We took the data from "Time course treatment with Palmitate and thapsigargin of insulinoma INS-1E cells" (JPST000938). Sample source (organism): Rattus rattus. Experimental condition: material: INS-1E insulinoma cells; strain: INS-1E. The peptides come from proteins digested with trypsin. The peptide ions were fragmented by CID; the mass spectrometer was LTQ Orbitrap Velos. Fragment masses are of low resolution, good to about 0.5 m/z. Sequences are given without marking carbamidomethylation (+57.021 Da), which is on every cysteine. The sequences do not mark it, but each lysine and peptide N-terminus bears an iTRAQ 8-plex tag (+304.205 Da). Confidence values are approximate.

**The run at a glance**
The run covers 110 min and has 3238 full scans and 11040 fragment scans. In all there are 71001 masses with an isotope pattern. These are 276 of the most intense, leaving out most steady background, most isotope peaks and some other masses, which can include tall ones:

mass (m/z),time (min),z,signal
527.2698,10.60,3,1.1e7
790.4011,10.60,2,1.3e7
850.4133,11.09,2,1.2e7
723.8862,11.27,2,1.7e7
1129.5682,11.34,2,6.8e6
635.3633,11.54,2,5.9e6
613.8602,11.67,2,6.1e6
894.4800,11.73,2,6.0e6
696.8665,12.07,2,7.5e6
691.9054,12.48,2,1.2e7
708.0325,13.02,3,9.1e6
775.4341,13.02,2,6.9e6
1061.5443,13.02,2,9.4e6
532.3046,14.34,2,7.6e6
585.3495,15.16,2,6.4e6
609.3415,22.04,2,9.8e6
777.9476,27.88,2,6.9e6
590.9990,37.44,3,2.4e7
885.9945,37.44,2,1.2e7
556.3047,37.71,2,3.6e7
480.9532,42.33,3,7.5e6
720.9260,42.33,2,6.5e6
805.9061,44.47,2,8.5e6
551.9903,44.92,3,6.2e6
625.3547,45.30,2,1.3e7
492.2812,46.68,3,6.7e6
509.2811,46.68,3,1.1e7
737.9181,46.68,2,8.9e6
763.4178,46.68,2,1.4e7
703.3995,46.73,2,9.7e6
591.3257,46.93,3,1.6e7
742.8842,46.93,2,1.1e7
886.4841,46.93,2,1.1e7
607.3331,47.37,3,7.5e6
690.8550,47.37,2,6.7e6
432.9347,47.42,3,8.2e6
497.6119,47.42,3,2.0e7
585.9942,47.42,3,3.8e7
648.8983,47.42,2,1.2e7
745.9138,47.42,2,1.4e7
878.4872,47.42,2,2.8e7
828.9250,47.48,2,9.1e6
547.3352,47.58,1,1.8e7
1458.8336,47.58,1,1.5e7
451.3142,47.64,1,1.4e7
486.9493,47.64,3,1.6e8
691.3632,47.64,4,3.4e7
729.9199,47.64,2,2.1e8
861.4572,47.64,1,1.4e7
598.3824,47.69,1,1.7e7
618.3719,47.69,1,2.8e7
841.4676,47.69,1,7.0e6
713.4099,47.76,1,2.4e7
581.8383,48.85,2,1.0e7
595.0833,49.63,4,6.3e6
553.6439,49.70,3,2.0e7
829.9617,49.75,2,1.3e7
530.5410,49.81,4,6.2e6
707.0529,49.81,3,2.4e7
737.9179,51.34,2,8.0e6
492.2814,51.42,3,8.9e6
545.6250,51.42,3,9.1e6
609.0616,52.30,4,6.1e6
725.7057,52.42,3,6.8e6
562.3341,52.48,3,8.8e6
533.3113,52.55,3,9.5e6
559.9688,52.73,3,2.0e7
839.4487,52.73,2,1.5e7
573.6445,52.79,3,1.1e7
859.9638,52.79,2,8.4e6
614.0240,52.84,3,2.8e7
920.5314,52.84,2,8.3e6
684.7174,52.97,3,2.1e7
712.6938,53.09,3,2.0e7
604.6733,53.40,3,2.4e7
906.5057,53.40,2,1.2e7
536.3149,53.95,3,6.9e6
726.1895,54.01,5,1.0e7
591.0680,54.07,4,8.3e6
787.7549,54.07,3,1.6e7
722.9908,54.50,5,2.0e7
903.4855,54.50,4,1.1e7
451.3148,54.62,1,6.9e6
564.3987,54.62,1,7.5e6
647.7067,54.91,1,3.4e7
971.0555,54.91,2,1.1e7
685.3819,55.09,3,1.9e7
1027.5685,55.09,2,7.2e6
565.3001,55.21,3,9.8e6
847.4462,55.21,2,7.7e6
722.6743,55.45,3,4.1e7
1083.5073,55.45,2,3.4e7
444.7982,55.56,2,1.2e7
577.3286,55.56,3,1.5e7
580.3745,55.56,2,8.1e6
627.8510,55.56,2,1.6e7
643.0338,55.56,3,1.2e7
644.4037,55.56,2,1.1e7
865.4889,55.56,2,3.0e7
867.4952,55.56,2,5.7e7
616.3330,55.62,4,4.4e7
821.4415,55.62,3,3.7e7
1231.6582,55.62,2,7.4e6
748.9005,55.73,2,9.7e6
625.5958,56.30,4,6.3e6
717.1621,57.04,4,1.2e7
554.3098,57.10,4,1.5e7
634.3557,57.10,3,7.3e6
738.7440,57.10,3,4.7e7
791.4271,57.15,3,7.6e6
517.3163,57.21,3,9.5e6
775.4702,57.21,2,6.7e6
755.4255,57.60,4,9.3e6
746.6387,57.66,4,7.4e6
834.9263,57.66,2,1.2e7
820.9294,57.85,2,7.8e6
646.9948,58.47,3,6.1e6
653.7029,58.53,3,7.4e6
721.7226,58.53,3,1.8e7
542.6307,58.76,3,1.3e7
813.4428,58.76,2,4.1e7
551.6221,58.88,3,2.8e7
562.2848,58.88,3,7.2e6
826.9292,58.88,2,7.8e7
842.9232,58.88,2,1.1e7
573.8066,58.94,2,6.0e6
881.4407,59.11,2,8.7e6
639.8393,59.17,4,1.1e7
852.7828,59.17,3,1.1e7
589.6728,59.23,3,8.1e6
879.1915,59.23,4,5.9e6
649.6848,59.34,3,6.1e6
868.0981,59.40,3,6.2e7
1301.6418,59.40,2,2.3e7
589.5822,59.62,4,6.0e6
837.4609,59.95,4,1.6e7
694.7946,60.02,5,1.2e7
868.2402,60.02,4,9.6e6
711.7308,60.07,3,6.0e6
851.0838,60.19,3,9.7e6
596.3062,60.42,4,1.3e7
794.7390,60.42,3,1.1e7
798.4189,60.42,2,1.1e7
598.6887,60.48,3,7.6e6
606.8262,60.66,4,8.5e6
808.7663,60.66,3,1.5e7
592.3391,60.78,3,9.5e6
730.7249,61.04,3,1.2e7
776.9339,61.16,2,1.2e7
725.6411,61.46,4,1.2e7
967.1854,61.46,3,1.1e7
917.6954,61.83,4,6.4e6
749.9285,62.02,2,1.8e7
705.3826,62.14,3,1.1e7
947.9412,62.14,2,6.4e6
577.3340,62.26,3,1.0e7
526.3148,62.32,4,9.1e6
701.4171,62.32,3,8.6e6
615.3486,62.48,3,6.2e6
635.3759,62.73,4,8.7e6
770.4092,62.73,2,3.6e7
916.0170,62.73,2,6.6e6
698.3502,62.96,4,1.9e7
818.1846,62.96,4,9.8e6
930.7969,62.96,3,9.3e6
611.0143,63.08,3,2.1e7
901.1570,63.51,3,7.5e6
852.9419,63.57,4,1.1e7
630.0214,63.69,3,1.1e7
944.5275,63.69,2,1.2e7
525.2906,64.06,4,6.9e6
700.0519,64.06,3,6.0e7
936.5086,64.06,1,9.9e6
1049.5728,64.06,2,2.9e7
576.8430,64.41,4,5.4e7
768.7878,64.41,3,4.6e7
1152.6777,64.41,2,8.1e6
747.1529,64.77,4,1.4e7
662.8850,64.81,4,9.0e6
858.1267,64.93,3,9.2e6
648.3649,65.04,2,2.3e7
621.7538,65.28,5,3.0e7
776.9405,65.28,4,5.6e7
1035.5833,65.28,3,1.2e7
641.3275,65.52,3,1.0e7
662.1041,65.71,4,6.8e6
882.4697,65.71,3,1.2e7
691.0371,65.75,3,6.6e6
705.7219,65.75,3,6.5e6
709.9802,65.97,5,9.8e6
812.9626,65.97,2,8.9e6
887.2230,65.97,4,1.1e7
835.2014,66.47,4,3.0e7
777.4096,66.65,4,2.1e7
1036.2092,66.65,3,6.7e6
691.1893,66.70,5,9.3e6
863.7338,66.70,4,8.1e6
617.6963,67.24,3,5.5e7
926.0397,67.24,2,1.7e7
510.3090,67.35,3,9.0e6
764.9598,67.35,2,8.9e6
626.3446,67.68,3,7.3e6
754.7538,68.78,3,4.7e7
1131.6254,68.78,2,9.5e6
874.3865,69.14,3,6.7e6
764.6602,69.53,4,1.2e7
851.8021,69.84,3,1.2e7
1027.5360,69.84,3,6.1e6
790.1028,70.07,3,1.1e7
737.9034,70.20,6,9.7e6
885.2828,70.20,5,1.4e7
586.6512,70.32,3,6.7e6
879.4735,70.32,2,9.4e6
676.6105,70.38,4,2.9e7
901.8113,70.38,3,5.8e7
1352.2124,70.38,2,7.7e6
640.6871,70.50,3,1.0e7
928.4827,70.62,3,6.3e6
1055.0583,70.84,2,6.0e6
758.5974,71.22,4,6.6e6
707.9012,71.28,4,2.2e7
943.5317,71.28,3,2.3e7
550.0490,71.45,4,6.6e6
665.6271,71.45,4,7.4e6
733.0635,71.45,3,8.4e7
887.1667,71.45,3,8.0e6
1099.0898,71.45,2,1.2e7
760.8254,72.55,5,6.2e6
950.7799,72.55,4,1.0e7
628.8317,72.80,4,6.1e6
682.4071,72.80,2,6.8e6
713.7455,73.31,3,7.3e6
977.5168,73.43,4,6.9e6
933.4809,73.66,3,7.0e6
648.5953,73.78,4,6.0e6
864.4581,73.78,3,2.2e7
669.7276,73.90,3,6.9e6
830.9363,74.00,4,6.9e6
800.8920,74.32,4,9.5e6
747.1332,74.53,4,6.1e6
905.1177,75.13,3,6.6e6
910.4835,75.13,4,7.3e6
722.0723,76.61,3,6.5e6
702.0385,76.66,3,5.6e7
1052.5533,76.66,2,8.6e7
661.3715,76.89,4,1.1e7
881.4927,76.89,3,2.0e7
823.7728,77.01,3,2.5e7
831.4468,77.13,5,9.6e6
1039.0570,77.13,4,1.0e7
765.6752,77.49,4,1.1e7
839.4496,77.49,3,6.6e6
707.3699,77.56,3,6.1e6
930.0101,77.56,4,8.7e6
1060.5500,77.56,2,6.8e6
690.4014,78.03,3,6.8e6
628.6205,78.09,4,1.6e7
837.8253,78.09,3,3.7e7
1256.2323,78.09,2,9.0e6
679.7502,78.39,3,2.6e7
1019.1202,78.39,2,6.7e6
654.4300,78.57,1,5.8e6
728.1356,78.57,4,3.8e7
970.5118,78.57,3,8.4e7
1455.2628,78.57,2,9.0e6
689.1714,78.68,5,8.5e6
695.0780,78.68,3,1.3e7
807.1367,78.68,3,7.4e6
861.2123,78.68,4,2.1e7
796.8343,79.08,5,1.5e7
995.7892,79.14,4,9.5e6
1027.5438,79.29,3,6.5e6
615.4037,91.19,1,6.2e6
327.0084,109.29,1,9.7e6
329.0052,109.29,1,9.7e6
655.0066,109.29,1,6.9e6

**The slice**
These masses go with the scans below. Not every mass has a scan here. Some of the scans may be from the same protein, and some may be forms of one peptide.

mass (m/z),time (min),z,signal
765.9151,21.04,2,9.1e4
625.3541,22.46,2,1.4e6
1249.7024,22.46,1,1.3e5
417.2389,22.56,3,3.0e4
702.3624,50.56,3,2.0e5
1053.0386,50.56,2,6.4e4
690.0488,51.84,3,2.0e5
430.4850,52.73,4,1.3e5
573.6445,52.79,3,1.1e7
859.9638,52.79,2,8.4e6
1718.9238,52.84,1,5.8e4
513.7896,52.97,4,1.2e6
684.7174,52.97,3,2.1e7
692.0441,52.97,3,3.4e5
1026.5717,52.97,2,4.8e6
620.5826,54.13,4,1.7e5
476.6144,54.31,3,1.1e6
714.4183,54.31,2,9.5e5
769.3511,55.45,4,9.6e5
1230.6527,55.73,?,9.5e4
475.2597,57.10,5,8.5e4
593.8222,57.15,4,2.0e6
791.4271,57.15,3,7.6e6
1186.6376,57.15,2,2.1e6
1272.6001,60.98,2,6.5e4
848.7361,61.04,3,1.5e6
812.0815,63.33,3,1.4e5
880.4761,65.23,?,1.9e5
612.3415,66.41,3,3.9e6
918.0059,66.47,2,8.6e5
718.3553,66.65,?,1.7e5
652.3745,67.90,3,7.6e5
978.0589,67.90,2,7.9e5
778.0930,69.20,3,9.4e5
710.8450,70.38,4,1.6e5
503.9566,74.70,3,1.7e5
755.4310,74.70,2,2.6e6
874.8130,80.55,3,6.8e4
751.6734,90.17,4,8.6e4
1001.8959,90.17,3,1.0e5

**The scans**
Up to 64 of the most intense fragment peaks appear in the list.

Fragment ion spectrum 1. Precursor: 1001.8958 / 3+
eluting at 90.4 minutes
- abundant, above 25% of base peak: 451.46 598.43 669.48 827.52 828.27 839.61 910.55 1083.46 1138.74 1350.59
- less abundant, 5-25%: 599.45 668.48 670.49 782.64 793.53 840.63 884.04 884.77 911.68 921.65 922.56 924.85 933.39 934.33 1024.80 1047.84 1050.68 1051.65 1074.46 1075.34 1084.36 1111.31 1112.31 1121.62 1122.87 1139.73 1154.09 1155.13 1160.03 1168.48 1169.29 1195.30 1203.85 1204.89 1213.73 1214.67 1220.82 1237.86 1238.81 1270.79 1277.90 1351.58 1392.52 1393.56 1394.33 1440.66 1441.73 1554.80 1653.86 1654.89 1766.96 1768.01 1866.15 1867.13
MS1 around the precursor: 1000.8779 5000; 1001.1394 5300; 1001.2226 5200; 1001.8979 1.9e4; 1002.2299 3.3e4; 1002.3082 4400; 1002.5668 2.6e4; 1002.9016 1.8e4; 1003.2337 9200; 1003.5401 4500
Ion assignments: y1 451.46, y2 598.43, y2+i 599.45, y3 669.48, y3+i 670.49, y4 or y12²⁺ 782.64, b4 793.53, b12²⁺ 827.52, y5 839.61, y5+i 840.63, b13²⁺ 884.04, y6 910.55, y6+i 911.68, b5 921.65, b5+i 922.56, b14-H2O²⁺ 924.85, y7 1024.80, b16²⁺ 1047.84, b6 1050.68, b6+i 1051.65, b17²⁺ 1083.46, y8-NH3 1121.62, y8 1138.74, y8+i 1139.73, b19²⁺ 1168.48, b20²⁺ 1203.85, b7 1213.73, b7+i 1214.67, y9-NH3 1220.82, y9 1237.86, y9+i 1238.81, b8 1270.79, y10 1350.59, y10+i 1351.58, b10 1440.66, b10+i 1441.73, b11 1554.80, b12 1653.86, b12+i 1654.89, b13 1766.96, b13+i 1768.01, b14 1866.15, b14+i 1867.13
Putative IDs:
#1 DFLLQEYGGLNVLVNNAGIAFK (99%)
Source protein: Carbonyl reductase [NADPH] 1 (Cbr1, P47727, Rattus norvegicus)

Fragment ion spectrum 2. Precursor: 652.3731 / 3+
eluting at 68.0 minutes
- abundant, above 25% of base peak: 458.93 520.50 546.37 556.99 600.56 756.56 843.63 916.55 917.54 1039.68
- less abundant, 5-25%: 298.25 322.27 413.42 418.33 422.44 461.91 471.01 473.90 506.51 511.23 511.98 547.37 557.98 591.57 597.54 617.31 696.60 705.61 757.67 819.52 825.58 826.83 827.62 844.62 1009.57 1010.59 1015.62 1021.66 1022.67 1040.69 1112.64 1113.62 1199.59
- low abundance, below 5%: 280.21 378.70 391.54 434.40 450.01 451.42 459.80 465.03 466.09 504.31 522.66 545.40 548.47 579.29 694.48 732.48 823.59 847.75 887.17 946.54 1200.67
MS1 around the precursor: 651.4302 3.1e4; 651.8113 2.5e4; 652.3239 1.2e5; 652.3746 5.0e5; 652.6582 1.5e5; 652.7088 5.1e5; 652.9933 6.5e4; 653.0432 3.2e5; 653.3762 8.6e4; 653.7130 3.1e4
Ion assignments: b1 418.33, b5²⁺ 422.44, y8²⁺ 458.93, y4 504.31, b7²⁺ 520.50, b2 546.37, b2+i 547.37, y10²⁺ 556.99, y11²⁺ 600.56, y5 617.31, y13-H2O²⁺ 696.60, y13²⁺ 705.61, y6 732.48, b4 756.56, b4+i 757.67, y7 819.52, b5-H2O 825.58, b5 843.63, b5+i 844.62, b13²⁺ 847.75, y8 916.55, y8+i 917.54, y9 1015.62, b7-H2O 1021.66, b7 1039.68, b7+i 1040.69, y10 1112.64, y10+i 1113.62, y11 1199.59, y11+i 1200.67
Putative IDs:
#1 LQPLSPVPSDIEISR (99%)
Source protein: Monofunctional C1-tetrahydrofolate synthase, mitochondrial (Mthfd1l, B2GUZ3, Rattus norvegicus)

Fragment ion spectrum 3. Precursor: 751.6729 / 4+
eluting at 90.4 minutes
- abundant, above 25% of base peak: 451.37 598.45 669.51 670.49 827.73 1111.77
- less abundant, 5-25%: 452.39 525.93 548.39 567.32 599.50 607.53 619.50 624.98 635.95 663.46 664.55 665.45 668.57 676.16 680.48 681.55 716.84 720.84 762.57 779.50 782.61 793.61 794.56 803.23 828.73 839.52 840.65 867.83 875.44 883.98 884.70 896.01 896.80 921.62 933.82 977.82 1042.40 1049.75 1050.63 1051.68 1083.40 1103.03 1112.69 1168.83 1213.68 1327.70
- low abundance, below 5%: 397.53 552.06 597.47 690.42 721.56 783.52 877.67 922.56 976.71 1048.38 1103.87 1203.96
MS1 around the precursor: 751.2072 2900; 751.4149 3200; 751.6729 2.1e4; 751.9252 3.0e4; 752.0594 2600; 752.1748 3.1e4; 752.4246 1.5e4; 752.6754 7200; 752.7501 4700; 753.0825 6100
The same neutral mass as scan 1, at another charge and at about the same time. Shared peaks include scan 1's b7, b12²⁺, b13²⁺, b17²⁺, b20²⁺, y1, y2 and y3.
Ion assignments: y1 451.37, y1+i 452.39, b6²⁺ 525.93, b2 567.32, y2 598.45, y2+i 599.50, b7²⁺ 607.53, y9²⁺ 619.50, b8²⁺ 635.95, b9²⁺ 664.55, y3 669.51, y3+i 670.49, y10²⁺ 676.16, b3 680.48, y4 782.61, y4+i 783.52, b4 793.61, b4+i 794.56, b12²⁺ 827.73, y14²⁺ 867.83, b13²⁺ 883.98, y15²⁺ 896.01, b5 921.62, b5+i 922.56, b14²⁺ 933.82, y16²⁺ 977.82, y17²⁺ 1042.40, b6 1050.63, b6+i 1051.68, b17²⁺ 1083.40, b18²⁺ 1111.77, b20²⁺ 1203.96, b7 1213.68, b9 1327.70
Putative IDs:
#1 DFLLQEYGGLNVLVNNAGIAFK (99%)
Source protein: Carbonyl reductase [NADPH] 1 (Cbr1, P47727, Rattus norvegicus)

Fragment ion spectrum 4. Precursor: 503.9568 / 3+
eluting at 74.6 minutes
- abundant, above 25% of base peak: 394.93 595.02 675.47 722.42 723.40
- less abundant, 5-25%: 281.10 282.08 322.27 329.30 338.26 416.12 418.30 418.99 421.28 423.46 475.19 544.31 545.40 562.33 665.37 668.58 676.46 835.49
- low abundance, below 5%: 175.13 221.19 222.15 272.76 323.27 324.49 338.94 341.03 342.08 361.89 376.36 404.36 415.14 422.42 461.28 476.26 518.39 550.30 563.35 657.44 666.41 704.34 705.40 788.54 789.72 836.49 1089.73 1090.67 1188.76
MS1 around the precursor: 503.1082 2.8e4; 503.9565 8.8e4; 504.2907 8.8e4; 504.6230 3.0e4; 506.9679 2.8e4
Ion assignments: y1 175.13, y2 322.27, b4²⁺ 338.26, b1 376.36, b5²⁺ 394.93, y3-NH3 404.36, y7²⁺ 418.30, y3 421.28, y3+i 422.42, b6²⁺ 423.46, y8²⁺ or b2 475.19, b3-H2O 544.31, y4 550.30, b3 562.33, b3+i 563.35, b9²⁺ 595.02, b4-H2O 657.44, y5 665.37, y5+i 666.41, b10²⁺ 668.58, b4 675.47, b4+i 676.46, y6-H2O 704.34, y6-H2O+i 705.40, y6 722.42, y6+i 723.40, b5 788.54, b5+i 789.72, y7 835.49, y7+i 836.49, b8 1089.73, b8+i 1090.67, b9 1188.76
Putative IDs:
#1 AVSILGDEVFR (99%)
Source protein: Vacuolar protein sorting 13 homolog C (Vps13c, A0A8I5ZMR7, Rattus norvegicus)

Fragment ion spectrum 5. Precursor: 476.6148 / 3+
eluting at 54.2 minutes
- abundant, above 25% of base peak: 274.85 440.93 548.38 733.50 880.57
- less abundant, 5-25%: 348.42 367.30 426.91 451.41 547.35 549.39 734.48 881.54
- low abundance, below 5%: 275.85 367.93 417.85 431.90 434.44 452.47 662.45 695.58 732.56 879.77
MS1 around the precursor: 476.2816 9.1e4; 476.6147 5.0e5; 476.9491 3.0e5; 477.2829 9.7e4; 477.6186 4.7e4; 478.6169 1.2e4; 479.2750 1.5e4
Ion assignments: y2²⁺ 274.85, y3²⁺ 348.42, b4²⁺ 367.30, b5-H2O²⁺ 431.90, b5²⁺ 440.93, y1 451.41, y1+i 452.47, b2 547.35, y2 548.38, y2+i 549.39, b3 662.45, y3 695.58, b4 733.50, b4+i 734.48, b5 880.57
Putative IDs:
#1 ELDAFPK (99%)
Source protein: Endoplasmic reticulum-Golgi intermediate compartment protein (Ergic2, A6IN52, Rattus norvegicus)

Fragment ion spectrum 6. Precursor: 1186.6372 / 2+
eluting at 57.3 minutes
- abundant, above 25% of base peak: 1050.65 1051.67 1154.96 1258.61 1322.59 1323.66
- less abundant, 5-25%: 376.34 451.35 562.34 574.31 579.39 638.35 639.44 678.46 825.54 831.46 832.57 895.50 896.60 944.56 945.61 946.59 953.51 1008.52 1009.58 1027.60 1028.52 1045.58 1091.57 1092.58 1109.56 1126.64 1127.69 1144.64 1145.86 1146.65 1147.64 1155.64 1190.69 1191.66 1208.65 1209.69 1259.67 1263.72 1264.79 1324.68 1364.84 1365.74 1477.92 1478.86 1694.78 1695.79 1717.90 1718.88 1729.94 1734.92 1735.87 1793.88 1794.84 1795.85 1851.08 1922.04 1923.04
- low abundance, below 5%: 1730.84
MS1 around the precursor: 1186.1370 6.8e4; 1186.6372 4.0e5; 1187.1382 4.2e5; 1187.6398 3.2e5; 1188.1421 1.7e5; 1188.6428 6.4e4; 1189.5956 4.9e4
Ion assignments: b1 376.34, y1 451.35, y2-NH3 562.34, y2 579.39, b3 638.35, b3+i 639.44, y3 678.46, y4 825.54, b5 895.50, b5+i 896.60, y5 953.51, b6 1008.52, b6+i 1009.58, y6 1050.65, y6+i 1051.67, b7-H2O 1091.57, b7 1109.56, y7-H2O 1146.65, b8-H2O 1190.69, b8 1208.65, b8+i 1209.69, y8 1263.72, y8+i 1264.79, b9 1322.59, b9+i 1323.66, y9 1364.84, y9+i 1365.74, y10 1477.92, y10+i 1478.86, b12 1694.78, b12+i 1695.79, y12-NH3 1717.90, y12-NH3+i 1718.88, y12 1734.92, y12+i 1735.87, b13 1793.88, b13+i 1794.84, b14 1922.04, b14+i 1923.04
Putative IDs:
#1 AM(ox)DQEITVNPQFVQK (99%)
Source protein: COP9 signalosome complex subunit 3 (Cops3, Q68FW9, Rattus norvegicus)

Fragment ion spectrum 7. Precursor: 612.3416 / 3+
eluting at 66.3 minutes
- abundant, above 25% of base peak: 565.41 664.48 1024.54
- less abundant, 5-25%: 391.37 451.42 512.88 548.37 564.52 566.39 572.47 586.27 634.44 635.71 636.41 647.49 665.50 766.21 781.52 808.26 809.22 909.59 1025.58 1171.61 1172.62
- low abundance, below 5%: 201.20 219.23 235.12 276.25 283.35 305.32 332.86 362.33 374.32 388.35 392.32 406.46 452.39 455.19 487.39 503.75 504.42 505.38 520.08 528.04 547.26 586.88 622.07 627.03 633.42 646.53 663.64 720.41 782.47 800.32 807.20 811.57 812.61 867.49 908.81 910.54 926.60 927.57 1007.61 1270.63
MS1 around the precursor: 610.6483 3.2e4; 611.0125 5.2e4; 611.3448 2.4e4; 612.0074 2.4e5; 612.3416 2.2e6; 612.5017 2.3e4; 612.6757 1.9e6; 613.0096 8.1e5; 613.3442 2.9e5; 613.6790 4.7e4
Ion assignments: y2²⁺ 283.35, y3²⁺ 332.86, b1 392.32, y1 451.42, y1+i 452.39, b2 505.38, b6²⁺ 512.88, y2-NH3 548.37, y2 565.41, y2+i 566.39, b7²⁺ 586.27, b8-H2O²⁺ 627.03, b3 634.44, b8²⁺ 635.71, y3-NH3 647.49, y3 664.48, y3+i 665.50, b4 781.52, b4+i 782.47, y4 811.57, y4+i 812.61, b5 909.59, b5+i 910.54, y5 926.60, y5+i 927.57, b6 1024.54, b6+i 1025.58, b7 1171.61, b7+i 1172.62, b8 1270.63
Putative IDs:
#1 SLEFQDFVNK (99%)
Source protein: Dual specificity mitogen-activated protein kinase kinase 1 (Map2k1, Q01986, Rattus norvegicus)

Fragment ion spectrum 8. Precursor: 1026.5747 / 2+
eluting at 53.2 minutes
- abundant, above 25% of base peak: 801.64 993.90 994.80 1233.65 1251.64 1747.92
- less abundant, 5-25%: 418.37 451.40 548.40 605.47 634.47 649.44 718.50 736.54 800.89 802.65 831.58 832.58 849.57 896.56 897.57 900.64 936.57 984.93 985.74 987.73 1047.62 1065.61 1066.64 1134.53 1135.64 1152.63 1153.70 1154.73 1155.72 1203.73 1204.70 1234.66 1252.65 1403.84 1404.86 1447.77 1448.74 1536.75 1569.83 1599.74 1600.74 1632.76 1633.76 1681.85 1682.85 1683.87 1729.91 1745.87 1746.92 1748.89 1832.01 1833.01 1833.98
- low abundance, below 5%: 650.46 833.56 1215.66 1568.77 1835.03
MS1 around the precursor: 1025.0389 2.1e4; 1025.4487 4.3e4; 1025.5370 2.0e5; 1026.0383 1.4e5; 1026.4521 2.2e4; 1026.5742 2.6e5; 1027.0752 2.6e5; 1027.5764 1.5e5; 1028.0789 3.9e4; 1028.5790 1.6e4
Ion assignments: y1 451.40, y2 548.40, y3 605.47, b4 649.44, b4+i 650.46, b5-H2O 718.50, b5 736.54, y5 801.64, y5+i 802.65, b6-H2O 831.58, b6 849.57, y6 900.64, b7 936.57, y7 987.73, b8-H2O 1047.62, b8 1065.61, b8+i 1066.64, b9-H2O 1134.53, b9 1152.63, b9+i 1153.70, y9 1203.73, y9+i 1204.70, b10-H2O 1233.65, b10-H2O+i 1234.66, b10 1251.64, b10+i 1252.65, y11 1403.84, y11+i 1404.86, b12 1447.77, b12+i 1448.74
Putative IDs:
#1 SAADSISESVPVGPK (99%)
Source protein: Ubiquitin carboxyl-terminal hydrolase (Usp5, A6ILL7, Rattus norvegicus)

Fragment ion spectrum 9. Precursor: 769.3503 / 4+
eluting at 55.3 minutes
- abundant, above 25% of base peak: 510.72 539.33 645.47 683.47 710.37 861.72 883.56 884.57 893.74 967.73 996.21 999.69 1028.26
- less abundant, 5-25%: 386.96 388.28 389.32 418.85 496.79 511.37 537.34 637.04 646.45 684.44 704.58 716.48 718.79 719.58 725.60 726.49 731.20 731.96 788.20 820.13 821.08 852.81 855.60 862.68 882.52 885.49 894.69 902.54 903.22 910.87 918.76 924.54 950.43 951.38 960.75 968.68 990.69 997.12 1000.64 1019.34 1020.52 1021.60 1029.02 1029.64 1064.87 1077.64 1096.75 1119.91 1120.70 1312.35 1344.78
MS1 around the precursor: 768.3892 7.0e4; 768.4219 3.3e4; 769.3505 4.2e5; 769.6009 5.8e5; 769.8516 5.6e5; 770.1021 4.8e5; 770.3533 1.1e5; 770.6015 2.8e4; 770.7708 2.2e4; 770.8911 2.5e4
Ion assignments: y3 388.28, y3+i 389.32, y7²⁺ 418.85, b6²⁺ 510.72, b2-H2O 537.34, b7²⁺ 539.33, b9²⁺ 645.47, b3 683.47, b3+i 684.44, a4 726.49, y14²⁺ 820.13, b5 883.56, b5+i 884.57, y15²⁺ 893.74, b13-H2O²⁺ 910.87, y8 or y16²⁺ 951.38, b14-H2O²⁺ 960.75, b23³⁺ 967.73, y17-H2O²⁺ 990.69, y17²⁺ 999.69, b6 1020.52, b6+i 1021.60, y18²⁺ 1028.26, b7 1077.64, y19²⁺ 1096.75, b17²⁺ 1119.91
Putative IDs:
#1 SYQAEHGPDFPW(diox)SVGEDM(ox)SVDGRR (35%)
#2 something unlisted (65%)
Source protein: Phosphatidylserine lipase ABHD16A (Abhd16a, Q6MG55, Rattus norvegicus), if the peptide is right

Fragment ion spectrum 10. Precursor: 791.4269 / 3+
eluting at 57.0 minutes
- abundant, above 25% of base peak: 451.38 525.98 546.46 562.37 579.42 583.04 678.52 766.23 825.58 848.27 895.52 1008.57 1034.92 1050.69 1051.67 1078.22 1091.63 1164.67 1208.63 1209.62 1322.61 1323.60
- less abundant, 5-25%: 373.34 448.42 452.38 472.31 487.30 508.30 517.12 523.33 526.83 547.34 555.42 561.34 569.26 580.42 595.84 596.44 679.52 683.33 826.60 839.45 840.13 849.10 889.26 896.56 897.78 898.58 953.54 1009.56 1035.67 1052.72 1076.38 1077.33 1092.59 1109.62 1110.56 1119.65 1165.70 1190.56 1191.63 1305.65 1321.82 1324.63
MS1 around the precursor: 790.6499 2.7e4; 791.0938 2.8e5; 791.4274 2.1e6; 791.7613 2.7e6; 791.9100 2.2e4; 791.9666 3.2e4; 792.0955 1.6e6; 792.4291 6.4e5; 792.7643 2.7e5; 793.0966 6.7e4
Same neutral mass as scan 6, at another charge and at about the same time. The peaks in common include that scan's b8, b9, y1, y2, y3, y4, y5 and y6.
Ion assignments: b5²⁺ 448.42, y1 451.38, y1+i 452.38, b2 523.33, y6²⁺ 525.98, b7-H2O²⁺ 546.46, b7²⁺ 555.42, y2-H2O 561.34, y2-NH3 562.37, y2 579.42, y2+i 580.42, y7²⁺ 583.04, b8-H2O²⁺ 595.84, y3 678.52, y3+i 679.52, y4 825.58, y4+i 826.60, b12²⁺ 848.27, b5 895.52, b5+i 896.56, b13²⁺ 897.78, y5 953.54, b6 1008.57, b6+i 1009.56, y6 1050.69, y6+i 1051.67, b7-H2O 1091.63, b7-H2O+i 1092.59, b7 1109.62, b7+i 1110.56, y7 1164.67, y7+i 1165.70, b8 1208.63, b8+i 1209.62, b9-NH3 1305.65, b9 1322.61, b9+i 1323.60
Putative IDs:
#1 AM(ox)DQEITVNPQFVQK (99%)
Source protein: COP9 signalosome complex subunit 3 (Cops3, Q68FW9, Rattus norvegicus)

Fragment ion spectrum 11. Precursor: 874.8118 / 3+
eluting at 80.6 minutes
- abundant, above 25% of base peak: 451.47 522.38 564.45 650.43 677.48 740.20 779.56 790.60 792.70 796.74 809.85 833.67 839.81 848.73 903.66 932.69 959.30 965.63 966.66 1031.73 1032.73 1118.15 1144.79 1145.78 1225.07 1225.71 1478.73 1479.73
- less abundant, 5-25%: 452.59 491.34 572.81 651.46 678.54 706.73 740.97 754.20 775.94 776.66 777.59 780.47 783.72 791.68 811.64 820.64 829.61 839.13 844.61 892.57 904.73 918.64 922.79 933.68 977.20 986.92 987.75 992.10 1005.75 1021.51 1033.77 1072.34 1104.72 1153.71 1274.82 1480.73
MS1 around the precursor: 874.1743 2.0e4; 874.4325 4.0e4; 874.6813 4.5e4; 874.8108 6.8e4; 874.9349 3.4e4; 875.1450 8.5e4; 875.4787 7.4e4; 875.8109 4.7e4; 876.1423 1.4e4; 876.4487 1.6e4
Ion assignments: b3 564.45, y5 650.43, y5+i 651.46, b4 677.48, b4+i 678.54, y12²⁺ 740.20, y6 779.56, y6+i 780.47, b5 790.60, b5+i 791.68, y13²⁺ 796.74, b12²⁺ 809.85, y7 892.57, b6 903.66, b14²⁺ 922.79, y8 1005.75, b7 1031.73, b7+i 1032.73, b8 1144.79, b8+i 1145.78, b19²⁺ 1225.07, y12 1478.73, y12+i 1479.73
Putative IDs:
#1 TSALLLQLPDNM(ox)LLESM(ox)QIR (99%)
Source protein: Unconventional myosin-XIX (Myo19, D3Z8I9, Rattus norvegicus)

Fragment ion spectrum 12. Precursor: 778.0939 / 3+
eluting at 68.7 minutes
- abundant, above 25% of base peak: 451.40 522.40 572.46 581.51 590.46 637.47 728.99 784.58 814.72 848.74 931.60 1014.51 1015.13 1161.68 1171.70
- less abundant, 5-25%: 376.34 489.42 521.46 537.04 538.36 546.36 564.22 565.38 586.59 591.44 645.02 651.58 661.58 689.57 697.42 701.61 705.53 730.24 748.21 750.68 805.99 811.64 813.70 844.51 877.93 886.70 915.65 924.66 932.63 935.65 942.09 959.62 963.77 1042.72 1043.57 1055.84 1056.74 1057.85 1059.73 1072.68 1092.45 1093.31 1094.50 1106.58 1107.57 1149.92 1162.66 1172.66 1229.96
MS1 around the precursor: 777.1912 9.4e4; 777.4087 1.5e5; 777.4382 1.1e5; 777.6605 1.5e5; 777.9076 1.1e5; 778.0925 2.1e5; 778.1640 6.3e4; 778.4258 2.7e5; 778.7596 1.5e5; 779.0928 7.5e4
Ion assignments: y1 451.40, y2 522.40, b7²⁺ 537.04, y7²⁺ 581.51, b8²⁺ 586.59, y3 637.47, b12²⁺ 848.74, a6 931.60, b6 959.62, b7 1072.68, y7 1161.68, y7+i 1162.66, b8 1171.70, b8+i 1172.66
Putative IDs:
#1 M(ox)LPPEALVPYYTDAK (80%)
#2 something unlisted (20%)
Source protein: Large ribosomal subunit protein uL15m (Mrpl15, A6JFJ5, Rattus norvegicus), if the peptide is right

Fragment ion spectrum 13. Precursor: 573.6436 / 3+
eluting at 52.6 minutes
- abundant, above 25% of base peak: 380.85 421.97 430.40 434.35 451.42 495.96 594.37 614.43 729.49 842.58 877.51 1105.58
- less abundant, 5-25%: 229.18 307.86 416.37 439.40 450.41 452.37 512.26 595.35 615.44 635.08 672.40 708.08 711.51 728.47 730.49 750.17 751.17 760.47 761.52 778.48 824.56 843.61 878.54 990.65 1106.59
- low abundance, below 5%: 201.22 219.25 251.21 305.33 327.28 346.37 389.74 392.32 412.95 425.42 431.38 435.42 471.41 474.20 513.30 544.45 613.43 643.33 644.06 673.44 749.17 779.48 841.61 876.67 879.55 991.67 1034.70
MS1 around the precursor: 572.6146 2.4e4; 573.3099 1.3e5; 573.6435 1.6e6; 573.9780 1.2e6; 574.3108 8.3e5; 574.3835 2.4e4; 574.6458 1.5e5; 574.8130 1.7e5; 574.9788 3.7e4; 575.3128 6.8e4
Ion assignments: y2²⁺ 307.86, b4-H2O²⁺ 380.85, b4²⁺ 389.74, y4²⁺ 421.97, b5-H2O²⁺ 430.40, b1 434.35, b1+i 435.42, b5²⁺ 439.40, y1 451.42, y1+i 452.37, y5²⁺ 471.41, b6²⁺ 495.96, b7-H2O²⁺ 544.45, b2 594.37, b2+i 595.35, y2 614.43, y2+i 615.44, b8²⁺ 635.08, y8²⁺ 643.33, y3-H2O 711.51, y3 729.49, y3+i 730.49, b4-H2O 760.47, b4-H2O+i 761.52, b4 778.48, b4+i 779.48, y4-H2O 824.56, y4 842.58, y4+i 843.61, b5 877.51, b5+i 878.54, b6 990.65, b6+i 991.67, b7 1105.58, b7+i 1106.59
Putative IDs:
#1 ECPSVLDYK (99%)
Source protein: Phosphoserine aminotransferase (Psat1, A0A0G2KAC0, Rattus norvegicus)

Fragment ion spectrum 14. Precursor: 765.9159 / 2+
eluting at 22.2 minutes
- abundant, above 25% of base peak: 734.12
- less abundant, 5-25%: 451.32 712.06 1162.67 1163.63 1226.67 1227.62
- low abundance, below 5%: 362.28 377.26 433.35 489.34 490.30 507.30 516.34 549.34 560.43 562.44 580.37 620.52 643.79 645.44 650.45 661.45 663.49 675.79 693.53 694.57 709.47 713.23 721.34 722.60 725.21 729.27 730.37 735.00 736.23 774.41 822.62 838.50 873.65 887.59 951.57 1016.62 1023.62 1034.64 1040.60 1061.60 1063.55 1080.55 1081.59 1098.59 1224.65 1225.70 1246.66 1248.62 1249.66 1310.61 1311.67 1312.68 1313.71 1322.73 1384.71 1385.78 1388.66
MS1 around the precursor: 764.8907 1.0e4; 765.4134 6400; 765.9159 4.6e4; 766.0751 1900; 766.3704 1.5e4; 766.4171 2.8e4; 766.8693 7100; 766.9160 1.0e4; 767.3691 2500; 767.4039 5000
Ion assignments: b1 362.28, y1 451.32, y3 693.53, y3+i 694.57, b5 838.50, b7 1080.55
Putative IDs:
#1 GAM(ox)EELEK (70%)
#2 SDMAEIEK (20%)
Source protein: Mothers against decapentaplegic homolog 5 (Smad5, Q9R1V3, Rattus norvegicus) (or a close relative), if the peptide is right

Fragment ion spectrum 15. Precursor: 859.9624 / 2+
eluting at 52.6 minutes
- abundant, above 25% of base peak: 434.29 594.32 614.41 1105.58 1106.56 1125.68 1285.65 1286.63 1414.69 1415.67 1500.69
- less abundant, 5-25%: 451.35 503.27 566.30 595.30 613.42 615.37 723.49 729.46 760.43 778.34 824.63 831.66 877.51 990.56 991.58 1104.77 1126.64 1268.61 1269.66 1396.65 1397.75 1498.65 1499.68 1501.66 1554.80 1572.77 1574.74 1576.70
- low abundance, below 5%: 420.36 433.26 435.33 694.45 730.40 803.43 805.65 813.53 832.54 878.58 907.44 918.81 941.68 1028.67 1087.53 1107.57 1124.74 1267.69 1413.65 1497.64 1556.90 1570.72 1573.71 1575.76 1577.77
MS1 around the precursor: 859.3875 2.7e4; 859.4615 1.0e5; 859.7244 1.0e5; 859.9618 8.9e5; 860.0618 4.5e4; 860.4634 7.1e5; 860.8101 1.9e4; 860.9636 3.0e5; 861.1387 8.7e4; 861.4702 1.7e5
The same neutral mass as scan 13, in a different charge state and at about the same time. Shared peaks include that scan's b2, b4, b5, b6, b7, y1, y2 and y3.
Ion assignments: y1-H2O 433.26, b1 434.29, b1+i 435.33, y1 451.35, a2 566.30, b2 594.32, b2+i 595.30, y2 614.41, y2+i 615.37, y3 729.46, y3+i 730.40, b4-H2O 760.43, b4 778.34, y4-H2O 824.63, b5 877.51, b5+i 878.58, y5 941.68, b6 990.56, b6+i 991.58, y6 1028.67, b7-H2O 1087.53, b7 1105.58, b7+i 1106.56, y7 1125.68, y7+i 1126.64, y8-H2O 1267.69, b8 1268.61, b8+i 1269.66, y8 1285.65, y8+i 1286.63
Putative IDs:
#1 ECPSVLDYK (99%)
Source protein: Phosphoserine aminotransferase (Psat1, A0A0G2KAC0, Rattus norvegicus)

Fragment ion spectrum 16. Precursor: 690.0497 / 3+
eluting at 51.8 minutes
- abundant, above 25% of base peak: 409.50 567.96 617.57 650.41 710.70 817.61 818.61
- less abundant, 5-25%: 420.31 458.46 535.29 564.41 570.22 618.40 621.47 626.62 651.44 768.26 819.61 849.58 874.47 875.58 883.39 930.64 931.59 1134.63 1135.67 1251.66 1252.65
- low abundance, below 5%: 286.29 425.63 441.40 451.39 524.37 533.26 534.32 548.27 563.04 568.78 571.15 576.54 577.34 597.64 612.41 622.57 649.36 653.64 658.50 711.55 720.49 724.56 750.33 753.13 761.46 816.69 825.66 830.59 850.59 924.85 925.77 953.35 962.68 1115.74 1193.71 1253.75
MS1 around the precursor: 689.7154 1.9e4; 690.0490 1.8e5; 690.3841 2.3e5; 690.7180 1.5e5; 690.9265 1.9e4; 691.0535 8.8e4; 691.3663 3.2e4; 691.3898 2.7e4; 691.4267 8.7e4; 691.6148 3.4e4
Compared with scan 8, the neutral mass is about 15.99 Da heavier. Recurring here: scan 8's b4, b6, b10 and y1. Moved by the same mass: that scan's y2 to 564.41, y3 to 621.47, y5 to 817.61.
Ion assignments: y5²⁺ 409.50, y1 451.39, b8-H2O²⁺ 524.37, b3 534.32, y2 564.41, b9-H2O²⁺ 567.96, b10-H2O²⁺ 617.57, y3 621.47, y3+i 622.57, b4 649.36, y11²⁺ 710.70, y4 720.49, b12²⁺ 724.56, b13²⁺ 753.13, y12²⁺ 768.26, y5 817.61, y5+i 818.61, b6 849.58, b6+i 850.59, y8-NH3 1115.74, b9-H2O 1134.63, b9-H2O+i 1135.67, b10 1251.66, b10+i 1252.65
Putative IDs:
#1 SAADSISESVPVGP(ox)K (75%)
#2 something unlisted (25%)
Source protein: Ubiquitin carboxyl-terminal hydrolase (Usp5, A6ILL7, Rattus norvegicus), if the peptide is right

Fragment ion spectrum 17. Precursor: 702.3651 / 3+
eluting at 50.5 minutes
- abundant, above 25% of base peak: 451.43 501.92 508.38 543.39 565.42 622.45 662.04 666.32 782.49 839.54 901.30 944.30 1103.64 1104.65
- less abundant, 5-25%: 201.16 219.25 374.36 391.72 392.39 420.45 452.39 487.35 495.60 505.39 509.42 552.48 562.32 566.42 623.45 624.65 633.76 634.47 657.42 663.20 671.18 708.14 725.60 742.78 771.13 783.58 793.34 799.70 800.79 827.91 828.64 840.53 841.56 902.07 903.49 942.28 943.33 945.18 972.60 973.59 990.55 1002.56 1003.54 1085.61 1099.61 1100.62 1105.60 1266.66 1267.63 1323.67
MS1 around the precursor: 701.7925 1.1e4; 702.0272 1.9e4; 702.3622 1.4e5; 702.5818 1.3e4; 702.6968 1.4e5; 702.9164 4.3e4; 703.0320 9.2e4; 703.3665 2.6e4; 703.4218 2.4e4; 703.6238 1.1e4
Ion assignments: y5²⁺ 391.72, b1 392.39, y6²⁺ 420.45, y1 451.43, y1+i 452.39, y7²⁺ 501.92, b2 505.39, y2 508.38, y2+i 509.42, b8-H2O²⁺ 543.39, b8²⁺ 552.48, b3 562.32, y3 565.42, y3+i 566.42, y4 622.45, y4+i 623.45, b9²⁺ 633.76, y11²⁺ 708.14, b12²⁺ 771.13, y5 782.49, y5+i 783.58, b13²⁺ 799.70, b14²⁺ 827.91, y6 839.54, y6+i 840.53, b6 903.49, b7-H2O 972.60, b7-H2O+i 973.59, b7 990.55, y7 1002.56, y7+i 1003.54, b8-H2O 1085.61, b8 1103.64, b8+i 1104.65, b9 1266.66, b9+i 1267.63, b10 1323.67
Putative IDs:
#1 SIGEPDSLYGCGGGK (99%)
Source protein: Serine-protein kinase ATM (Atm, A0ABK0LQX5, Rattus norvegicus)

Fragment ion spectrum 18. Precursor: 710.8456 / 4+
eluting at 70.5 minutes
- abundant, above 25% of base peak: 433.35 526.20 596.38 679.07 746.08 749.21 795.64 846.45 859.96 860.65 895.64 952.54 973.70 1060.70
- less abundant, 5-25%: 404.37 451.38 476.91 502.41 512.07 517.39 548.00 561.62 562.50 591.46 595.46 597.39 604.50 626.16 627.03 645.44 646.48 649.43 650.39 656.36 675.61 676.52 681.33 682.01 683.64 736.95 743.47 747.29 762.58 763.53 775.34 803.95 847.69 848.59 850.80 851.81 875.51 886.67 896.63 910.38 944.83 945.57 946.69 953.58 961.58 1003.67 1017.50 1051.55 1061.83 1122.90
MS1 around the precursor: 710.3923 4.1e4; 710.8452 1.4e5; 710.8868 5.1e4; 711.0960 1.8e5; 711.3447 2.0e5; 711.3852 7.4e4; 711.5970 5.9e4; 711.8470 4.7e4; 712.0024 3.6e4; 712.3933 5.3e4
Ion assignments: b1 433.35, y4 502.41, b2 596.38, b2+i 597.39, y5 649.43, y11²⁺ 681.33, y12²⁺ 746.08, y19³⁺ 749.21, y13²⁺ 795.64, y14²⁺ 859.96, y15²⁺ 895.64, b5 952.54, b5+i 953.58, y17²⁺ 973.70, b6 1051.55
Putative IDs:
#1 QYPW(ox)GVAEVENGEHCDFTILR (45%)
#2 QYP(ox)WGVAEVENGEHCDFTILR (30%)
#3 something unlisted (25%)
Source protein: Septin-7 (Septin7, Q9WVC0, Rattus norvegicus), if the peptide is right

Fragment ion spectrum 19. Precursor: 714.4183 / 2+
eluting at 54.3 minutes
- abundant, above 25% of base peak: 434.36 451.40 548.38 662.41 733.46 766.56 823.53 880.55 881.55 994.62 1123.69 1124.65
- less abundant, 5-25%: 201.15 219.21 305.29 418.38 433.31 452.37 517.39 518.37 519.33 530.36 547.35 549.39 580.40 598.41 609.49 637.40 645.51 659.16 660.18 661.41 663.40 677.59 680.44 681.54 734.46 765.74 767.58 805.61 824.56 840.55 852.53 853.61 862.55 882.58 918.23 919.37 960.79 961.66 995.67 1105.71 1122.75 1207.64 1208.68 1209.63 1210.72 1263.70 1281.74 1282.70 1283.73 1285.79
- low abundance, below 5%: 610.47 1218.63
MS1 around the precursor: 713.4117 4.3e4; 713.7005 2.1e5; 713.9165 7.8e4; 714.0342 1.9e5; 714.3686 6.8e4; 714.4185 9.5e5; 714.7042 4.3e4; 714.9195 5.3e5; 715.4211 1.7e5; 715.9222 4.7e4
Same neutral mass as scan 5, at another charge and at about the same time. Recurring here: that scan's b2, b3, b4, b5, y1 and y2.
Ion assignments: y1-H2O 433.31, b1 434.36, y1 451.40, y1+i 452.37, b2 547.35, y2 548.38, y2+i 549.39, b3 662.41, b3+i 663.40, y3-H2O 677.59, b4 733.46, b4+i 734.46, y4 766.56, y4+i 767.58, a5 852.53, b5-H2O 862.55, b5 880.55, y5 881.55, y5+i 882.58, y6 994.62, y6+i 995.67
Putative IDs:
#1 ELDAFPK (98%)
Source protein: Endoplasmic reticulum-Golgi intermediate compartment protein (Ergic2, A6IN52, Rattus norvegicus)

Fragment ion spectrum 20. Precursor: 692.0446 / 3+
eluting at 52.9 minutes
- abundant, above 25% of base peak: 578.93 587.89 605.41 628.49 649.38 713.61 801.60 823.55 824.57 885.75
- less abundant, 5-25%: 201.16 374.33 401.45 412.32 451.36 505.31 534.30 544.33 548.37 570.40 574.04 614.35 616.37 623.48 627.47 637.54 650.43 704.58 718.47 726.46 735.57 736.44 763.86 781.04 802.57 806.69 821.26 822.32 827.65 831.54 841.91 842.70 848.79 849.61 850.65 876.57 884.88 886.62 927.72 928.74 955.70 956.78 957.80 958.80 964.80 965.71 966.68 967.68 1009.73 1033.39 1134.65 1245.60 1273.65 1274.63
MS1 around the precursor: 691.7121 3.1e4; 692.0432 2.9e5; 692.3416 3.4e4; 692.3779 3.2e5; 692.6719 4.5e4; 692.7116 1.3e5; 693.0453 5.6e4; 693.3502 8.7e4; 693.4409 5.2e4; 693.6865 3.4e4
Ion assignments: -
Putative IDs: no confident match

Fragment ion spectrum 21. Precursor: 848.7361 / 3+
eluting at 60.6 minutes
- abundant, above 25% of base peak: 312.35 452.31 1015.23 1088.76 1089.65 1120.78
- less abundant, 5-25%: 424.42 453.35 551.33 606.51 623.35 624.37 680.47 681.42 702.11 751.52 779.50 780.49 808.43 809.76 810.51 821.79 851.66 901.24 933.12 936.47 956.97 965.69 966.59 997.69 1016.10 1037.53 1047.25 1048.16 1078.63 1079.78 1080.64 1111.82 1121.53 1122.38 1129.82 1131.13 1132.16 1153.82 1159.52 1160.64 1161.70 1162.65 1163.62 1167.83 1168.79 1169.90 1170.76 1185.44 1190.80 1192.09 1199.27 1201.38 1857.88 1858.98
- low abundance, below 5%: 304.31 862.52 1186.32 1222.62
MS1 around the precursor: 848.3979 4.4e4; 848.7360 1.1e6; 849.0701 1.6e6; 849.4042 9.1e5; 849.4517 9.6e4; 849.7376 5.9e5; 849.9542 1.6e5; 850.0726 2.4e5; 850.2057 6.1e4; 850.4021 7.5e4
Ion assignments: y2 304.31, y4²⁺ 312.35, a1 424.42, b1 452.31, b1+i 453.35, b2 551.33, y4 623.35, y4+i 624.37, b3 680.47, b3+i 681.42, y11²⁺ 702.11, a4 751.52, b4 779.50, b4+i 780.49, y6-NH3 808.43, y13²⁺ 809.76, b12-H2O²⁺ 851.66, y15²⁺ 933.12, y7-NH3 936.47, y16²⁺ 997.69, y8-NH3 1037.53, y17²⁺ 1047.25, b16²⁺ 1120.78, b17²⁺ 1185.44, y10-NH3 1222.62
Putative IDs:
#1 FVEVM(ox)SEYNATQSDYRER (99%)
Source protein: Syntaxin-1A (Stx1a, P32851, Rattus norvegicus)

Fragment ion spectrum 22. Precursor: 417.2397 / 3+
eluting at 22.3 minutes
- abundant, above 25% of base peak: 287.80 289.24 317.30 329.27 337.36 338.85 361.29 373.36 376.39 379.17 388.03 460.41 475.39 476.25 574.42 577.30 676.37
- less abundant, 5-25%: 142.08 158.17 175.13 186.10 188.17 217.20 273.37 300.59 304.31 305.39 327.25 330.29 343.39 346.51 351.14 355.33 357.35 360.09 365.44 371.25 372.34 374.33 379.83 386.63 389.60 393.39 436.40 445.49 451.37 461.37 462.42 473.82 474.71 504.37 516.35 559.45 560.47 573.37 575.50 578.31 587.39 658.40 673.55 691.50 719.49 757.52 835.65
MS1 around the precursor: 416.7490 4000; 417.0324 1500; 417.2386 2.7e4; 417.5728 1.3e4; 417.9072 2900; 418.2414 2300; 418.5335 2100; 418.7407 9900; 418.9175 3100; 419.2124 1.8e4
Ion assignments: y1-NH3 158.17, y1 175.13, b3²⁺ 287.80, y5²⁺ 289.24, y2 304.31, b4²⁺ 337.36, y6²⁺ 338.85, y3 361.29, b1 376.39, b5²⁺ 388.03, b6-H2O²⁺ 436.40, b6²⁺ 445.49, b7²⁺ 473.82, b2 475.39, b3 574.42, b3+i 575.50, y5 577.30, y5+i 578.31, y6-H2O 658.40, b4 673.55, y6 676.37
Putative IDs:
#1 AVVVTDGER (99%)
Source protein: Malic enzyme (Me2, A0A0G2K502, Rattus norvegicus)

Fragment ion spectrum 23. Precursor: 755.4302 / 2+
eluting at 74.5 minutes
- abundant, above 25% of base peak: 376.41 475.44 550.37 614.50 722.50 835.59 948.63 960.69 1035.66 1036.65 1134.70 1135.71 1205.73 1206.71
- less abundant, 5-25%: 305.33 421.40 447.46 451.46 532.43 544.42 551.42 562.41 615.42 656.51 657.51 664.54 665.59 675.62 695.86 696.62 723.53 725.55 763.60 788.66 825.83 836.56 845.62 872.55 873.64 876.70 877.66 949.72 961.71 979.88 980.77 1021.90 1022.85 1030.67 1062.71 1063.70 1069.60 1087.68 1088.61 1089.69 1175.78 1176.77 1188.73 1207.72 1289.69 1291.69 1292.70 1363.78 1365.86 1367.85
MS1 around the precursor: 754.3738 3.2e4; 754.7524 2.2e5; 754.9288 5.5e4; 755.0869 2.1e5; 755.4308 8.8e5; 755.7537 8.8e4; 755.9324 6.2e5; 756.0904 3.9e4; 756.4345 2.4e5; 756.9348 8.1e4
The same neutral mass as scan 4, in a different charge state and at about the same time. Shared peaks include that scan's b4, b5, b8, b9, y3, y4, y6 and y7.
Ion assignments: y2-NH3 305.33, b1 376.41, y3 421.40, a2 447.46, b2 475.44, y4-H2O 532.43, b3-H2O 544.42, y4 550.37, y4+i 551.42, b3 562.41, b4-H2O 657.51, b4 675.62, y6 722.50, y6+i 723.53, b5 788.66, y7 835.59, y7+i 836.56, b6 845.62, y8 948.63, y8+i 949.72, b7 960.69, b7+i 961.71, y9 1035.66, y9+i 1036.65, b8 1089.69, y10 1134.70, y10+i 1135.71, b9 1188.73
Putative IDs:
#1 AVSILGDEVFR (99%)
Source protein: Vacuolar protein sorting 13 homolog C (Vps13c, A0A8I5ZMR7, Rattus norvegicus)

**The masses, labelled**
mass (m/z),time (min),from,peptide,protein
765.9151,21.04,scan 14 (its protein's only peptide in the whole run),GAM(ox)EELEK (uncertain),"Smad5 (or a close relative), if the peptide is right (rests on one peptide)"
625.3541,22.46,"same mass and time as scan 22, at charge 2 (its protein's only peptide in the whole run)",AVVVTDGER,Me2 (rests on one peptide)
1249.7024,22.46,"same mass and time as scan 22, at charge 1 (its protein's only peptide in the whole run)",AVVVTDGER,Me2 (rests on one peptide)
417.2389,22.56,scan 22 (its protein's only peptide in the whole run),AVVVTDGER,Me2 (rests on one peptide)
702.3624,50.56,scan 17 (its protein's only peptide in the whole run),SIGEPDSLYGCGGGK,Atm (rests on one peptide)
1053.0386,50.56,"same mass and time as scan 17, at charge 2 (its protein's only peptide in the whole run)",SIGEPDSLYGCGGGK,Atm (rests on one peptide)
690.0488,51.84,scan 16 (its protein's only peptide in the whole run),SAADSISESVPVGP(ox)K (uncertain),"Usp5, if the peptide is right (rests on one peptide)"
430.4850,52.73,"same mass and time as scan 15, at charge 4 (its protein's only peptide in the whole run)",ECPSVLDYK,Psat1 (rests on one peptide)
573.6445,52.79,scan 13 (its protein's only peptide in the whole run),ECPSVLDYK,Psat1 (rests on one peptide)
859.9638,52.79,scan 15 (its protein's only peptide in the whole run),ECPSVLDYK,Psat1 (rests on one peptide)
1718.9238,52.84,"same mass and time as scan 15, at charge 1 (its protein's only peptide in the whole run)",ECPSVLDYK,Psat1 (rests on one peptide)
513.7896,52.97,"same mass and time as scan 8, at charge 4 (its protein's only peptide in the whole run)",SAADSISESVPVGPK,Usp5 (rests on one peptide)
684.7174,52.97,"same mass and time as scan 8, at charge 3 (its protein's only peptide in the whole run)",SAADSISESVPVGPK,Usp5 (rests on one peptide)
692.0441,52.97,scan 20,no label,-
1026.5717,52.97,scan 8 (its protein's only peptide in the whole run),SAADSISESVPVGPK,Usp5 (rests on one peptide)
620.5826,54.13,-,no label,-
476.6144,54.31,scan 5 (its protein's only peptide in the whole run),ELDAFPK,Ergic2 (rests on one peptide)
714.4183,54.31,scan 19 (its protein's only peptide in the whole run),ELDAFPK,Ergic2 (rests on one peptide)
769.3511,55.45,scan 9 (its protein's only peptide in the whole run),SYQAEHGPDFPW(diox)SVGEDM(ox)SVDGRR (only a guess),"Abhd16a, if the peptide is right (rests on one peptide)"
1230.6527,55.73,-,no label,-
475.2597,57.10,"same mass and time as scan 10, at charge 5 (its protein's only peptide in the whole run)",AM(ox)DQEITVNPQFVQK,Cops3 (rests on one peptide)
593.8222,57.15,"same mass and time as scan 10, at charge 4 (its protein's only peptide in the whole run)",AM(ox)DQEITVNPQFVQK,Cops3 (rests on one peptide)
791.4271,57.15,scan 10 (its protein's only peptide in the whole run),AM(ox)DQEITVNPQFVQK,Cops3 (rests on one peptide)
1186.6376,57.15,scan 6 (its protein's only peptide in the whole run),AM(ox)DQEITVNPQFVQK,Cops3 (rests on one peptide)
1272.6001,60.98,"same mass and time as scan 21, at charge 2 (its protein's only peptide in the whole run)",FVEVM(ox)SEYNATQSDYRER,Stx1a (rests on one peptide)
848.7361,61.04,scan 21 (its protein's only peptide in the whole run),FVEVM(ox)SEYNATQSDYRER,Stx1a (rests on one peptide)
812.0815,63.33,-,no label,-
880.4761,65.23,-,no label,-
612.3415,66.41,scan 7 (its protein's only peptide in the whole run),SLEFQDFVNK,Map2k1 (rests on one peptide)
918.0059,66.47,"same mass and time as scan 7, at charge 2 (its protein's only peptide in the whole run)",SLEFQDFVNK,Map2k1 (rests on one peptide)
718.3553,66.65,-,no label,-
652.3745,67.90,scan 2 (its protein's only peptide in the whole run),LQPLSPVPSDIEISR,Mthfd1l (rests on one peptide)
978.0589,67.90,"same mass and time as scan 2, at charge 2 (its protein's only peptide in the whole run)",LQPLSPVPSDIEISR,Mthfd1l (rests on one peptide)
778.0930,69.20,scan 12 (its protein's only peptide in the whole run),M(ox)LPPEALVPYYTDAK (uncertain),"Mrpl15, if the peptide is right (rests on one peptide)"
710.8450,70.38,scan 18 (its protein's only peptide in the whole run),QYPW(ox)GVAEVENGEHCDFTILR (only a guess),"Septin7, if the peptide is right (rests on one peptide)"
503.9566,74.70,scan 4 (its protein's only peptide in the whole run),AVSILGDEVFR,Vps13c (rests on one peptide)
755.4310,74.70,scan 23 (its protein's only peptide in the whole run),AVSILGDEVFR,Vps13c (rests on one peptide)
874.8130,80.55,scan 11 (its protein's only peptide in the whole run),TSALLLQLPDNM(ox)LLESM(ox)QIR,Myo19 (rests on one peptide)
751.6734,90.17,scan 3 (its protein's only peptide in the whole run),DFLLQEYGGLNVLVNNAGIAFK,Cbr1 (rests on one peptide)
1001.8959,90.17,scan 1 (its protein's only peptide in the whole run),DFLLQEYGGLNVLVNNAGIAFK,Cbr1 (rests on one peptide)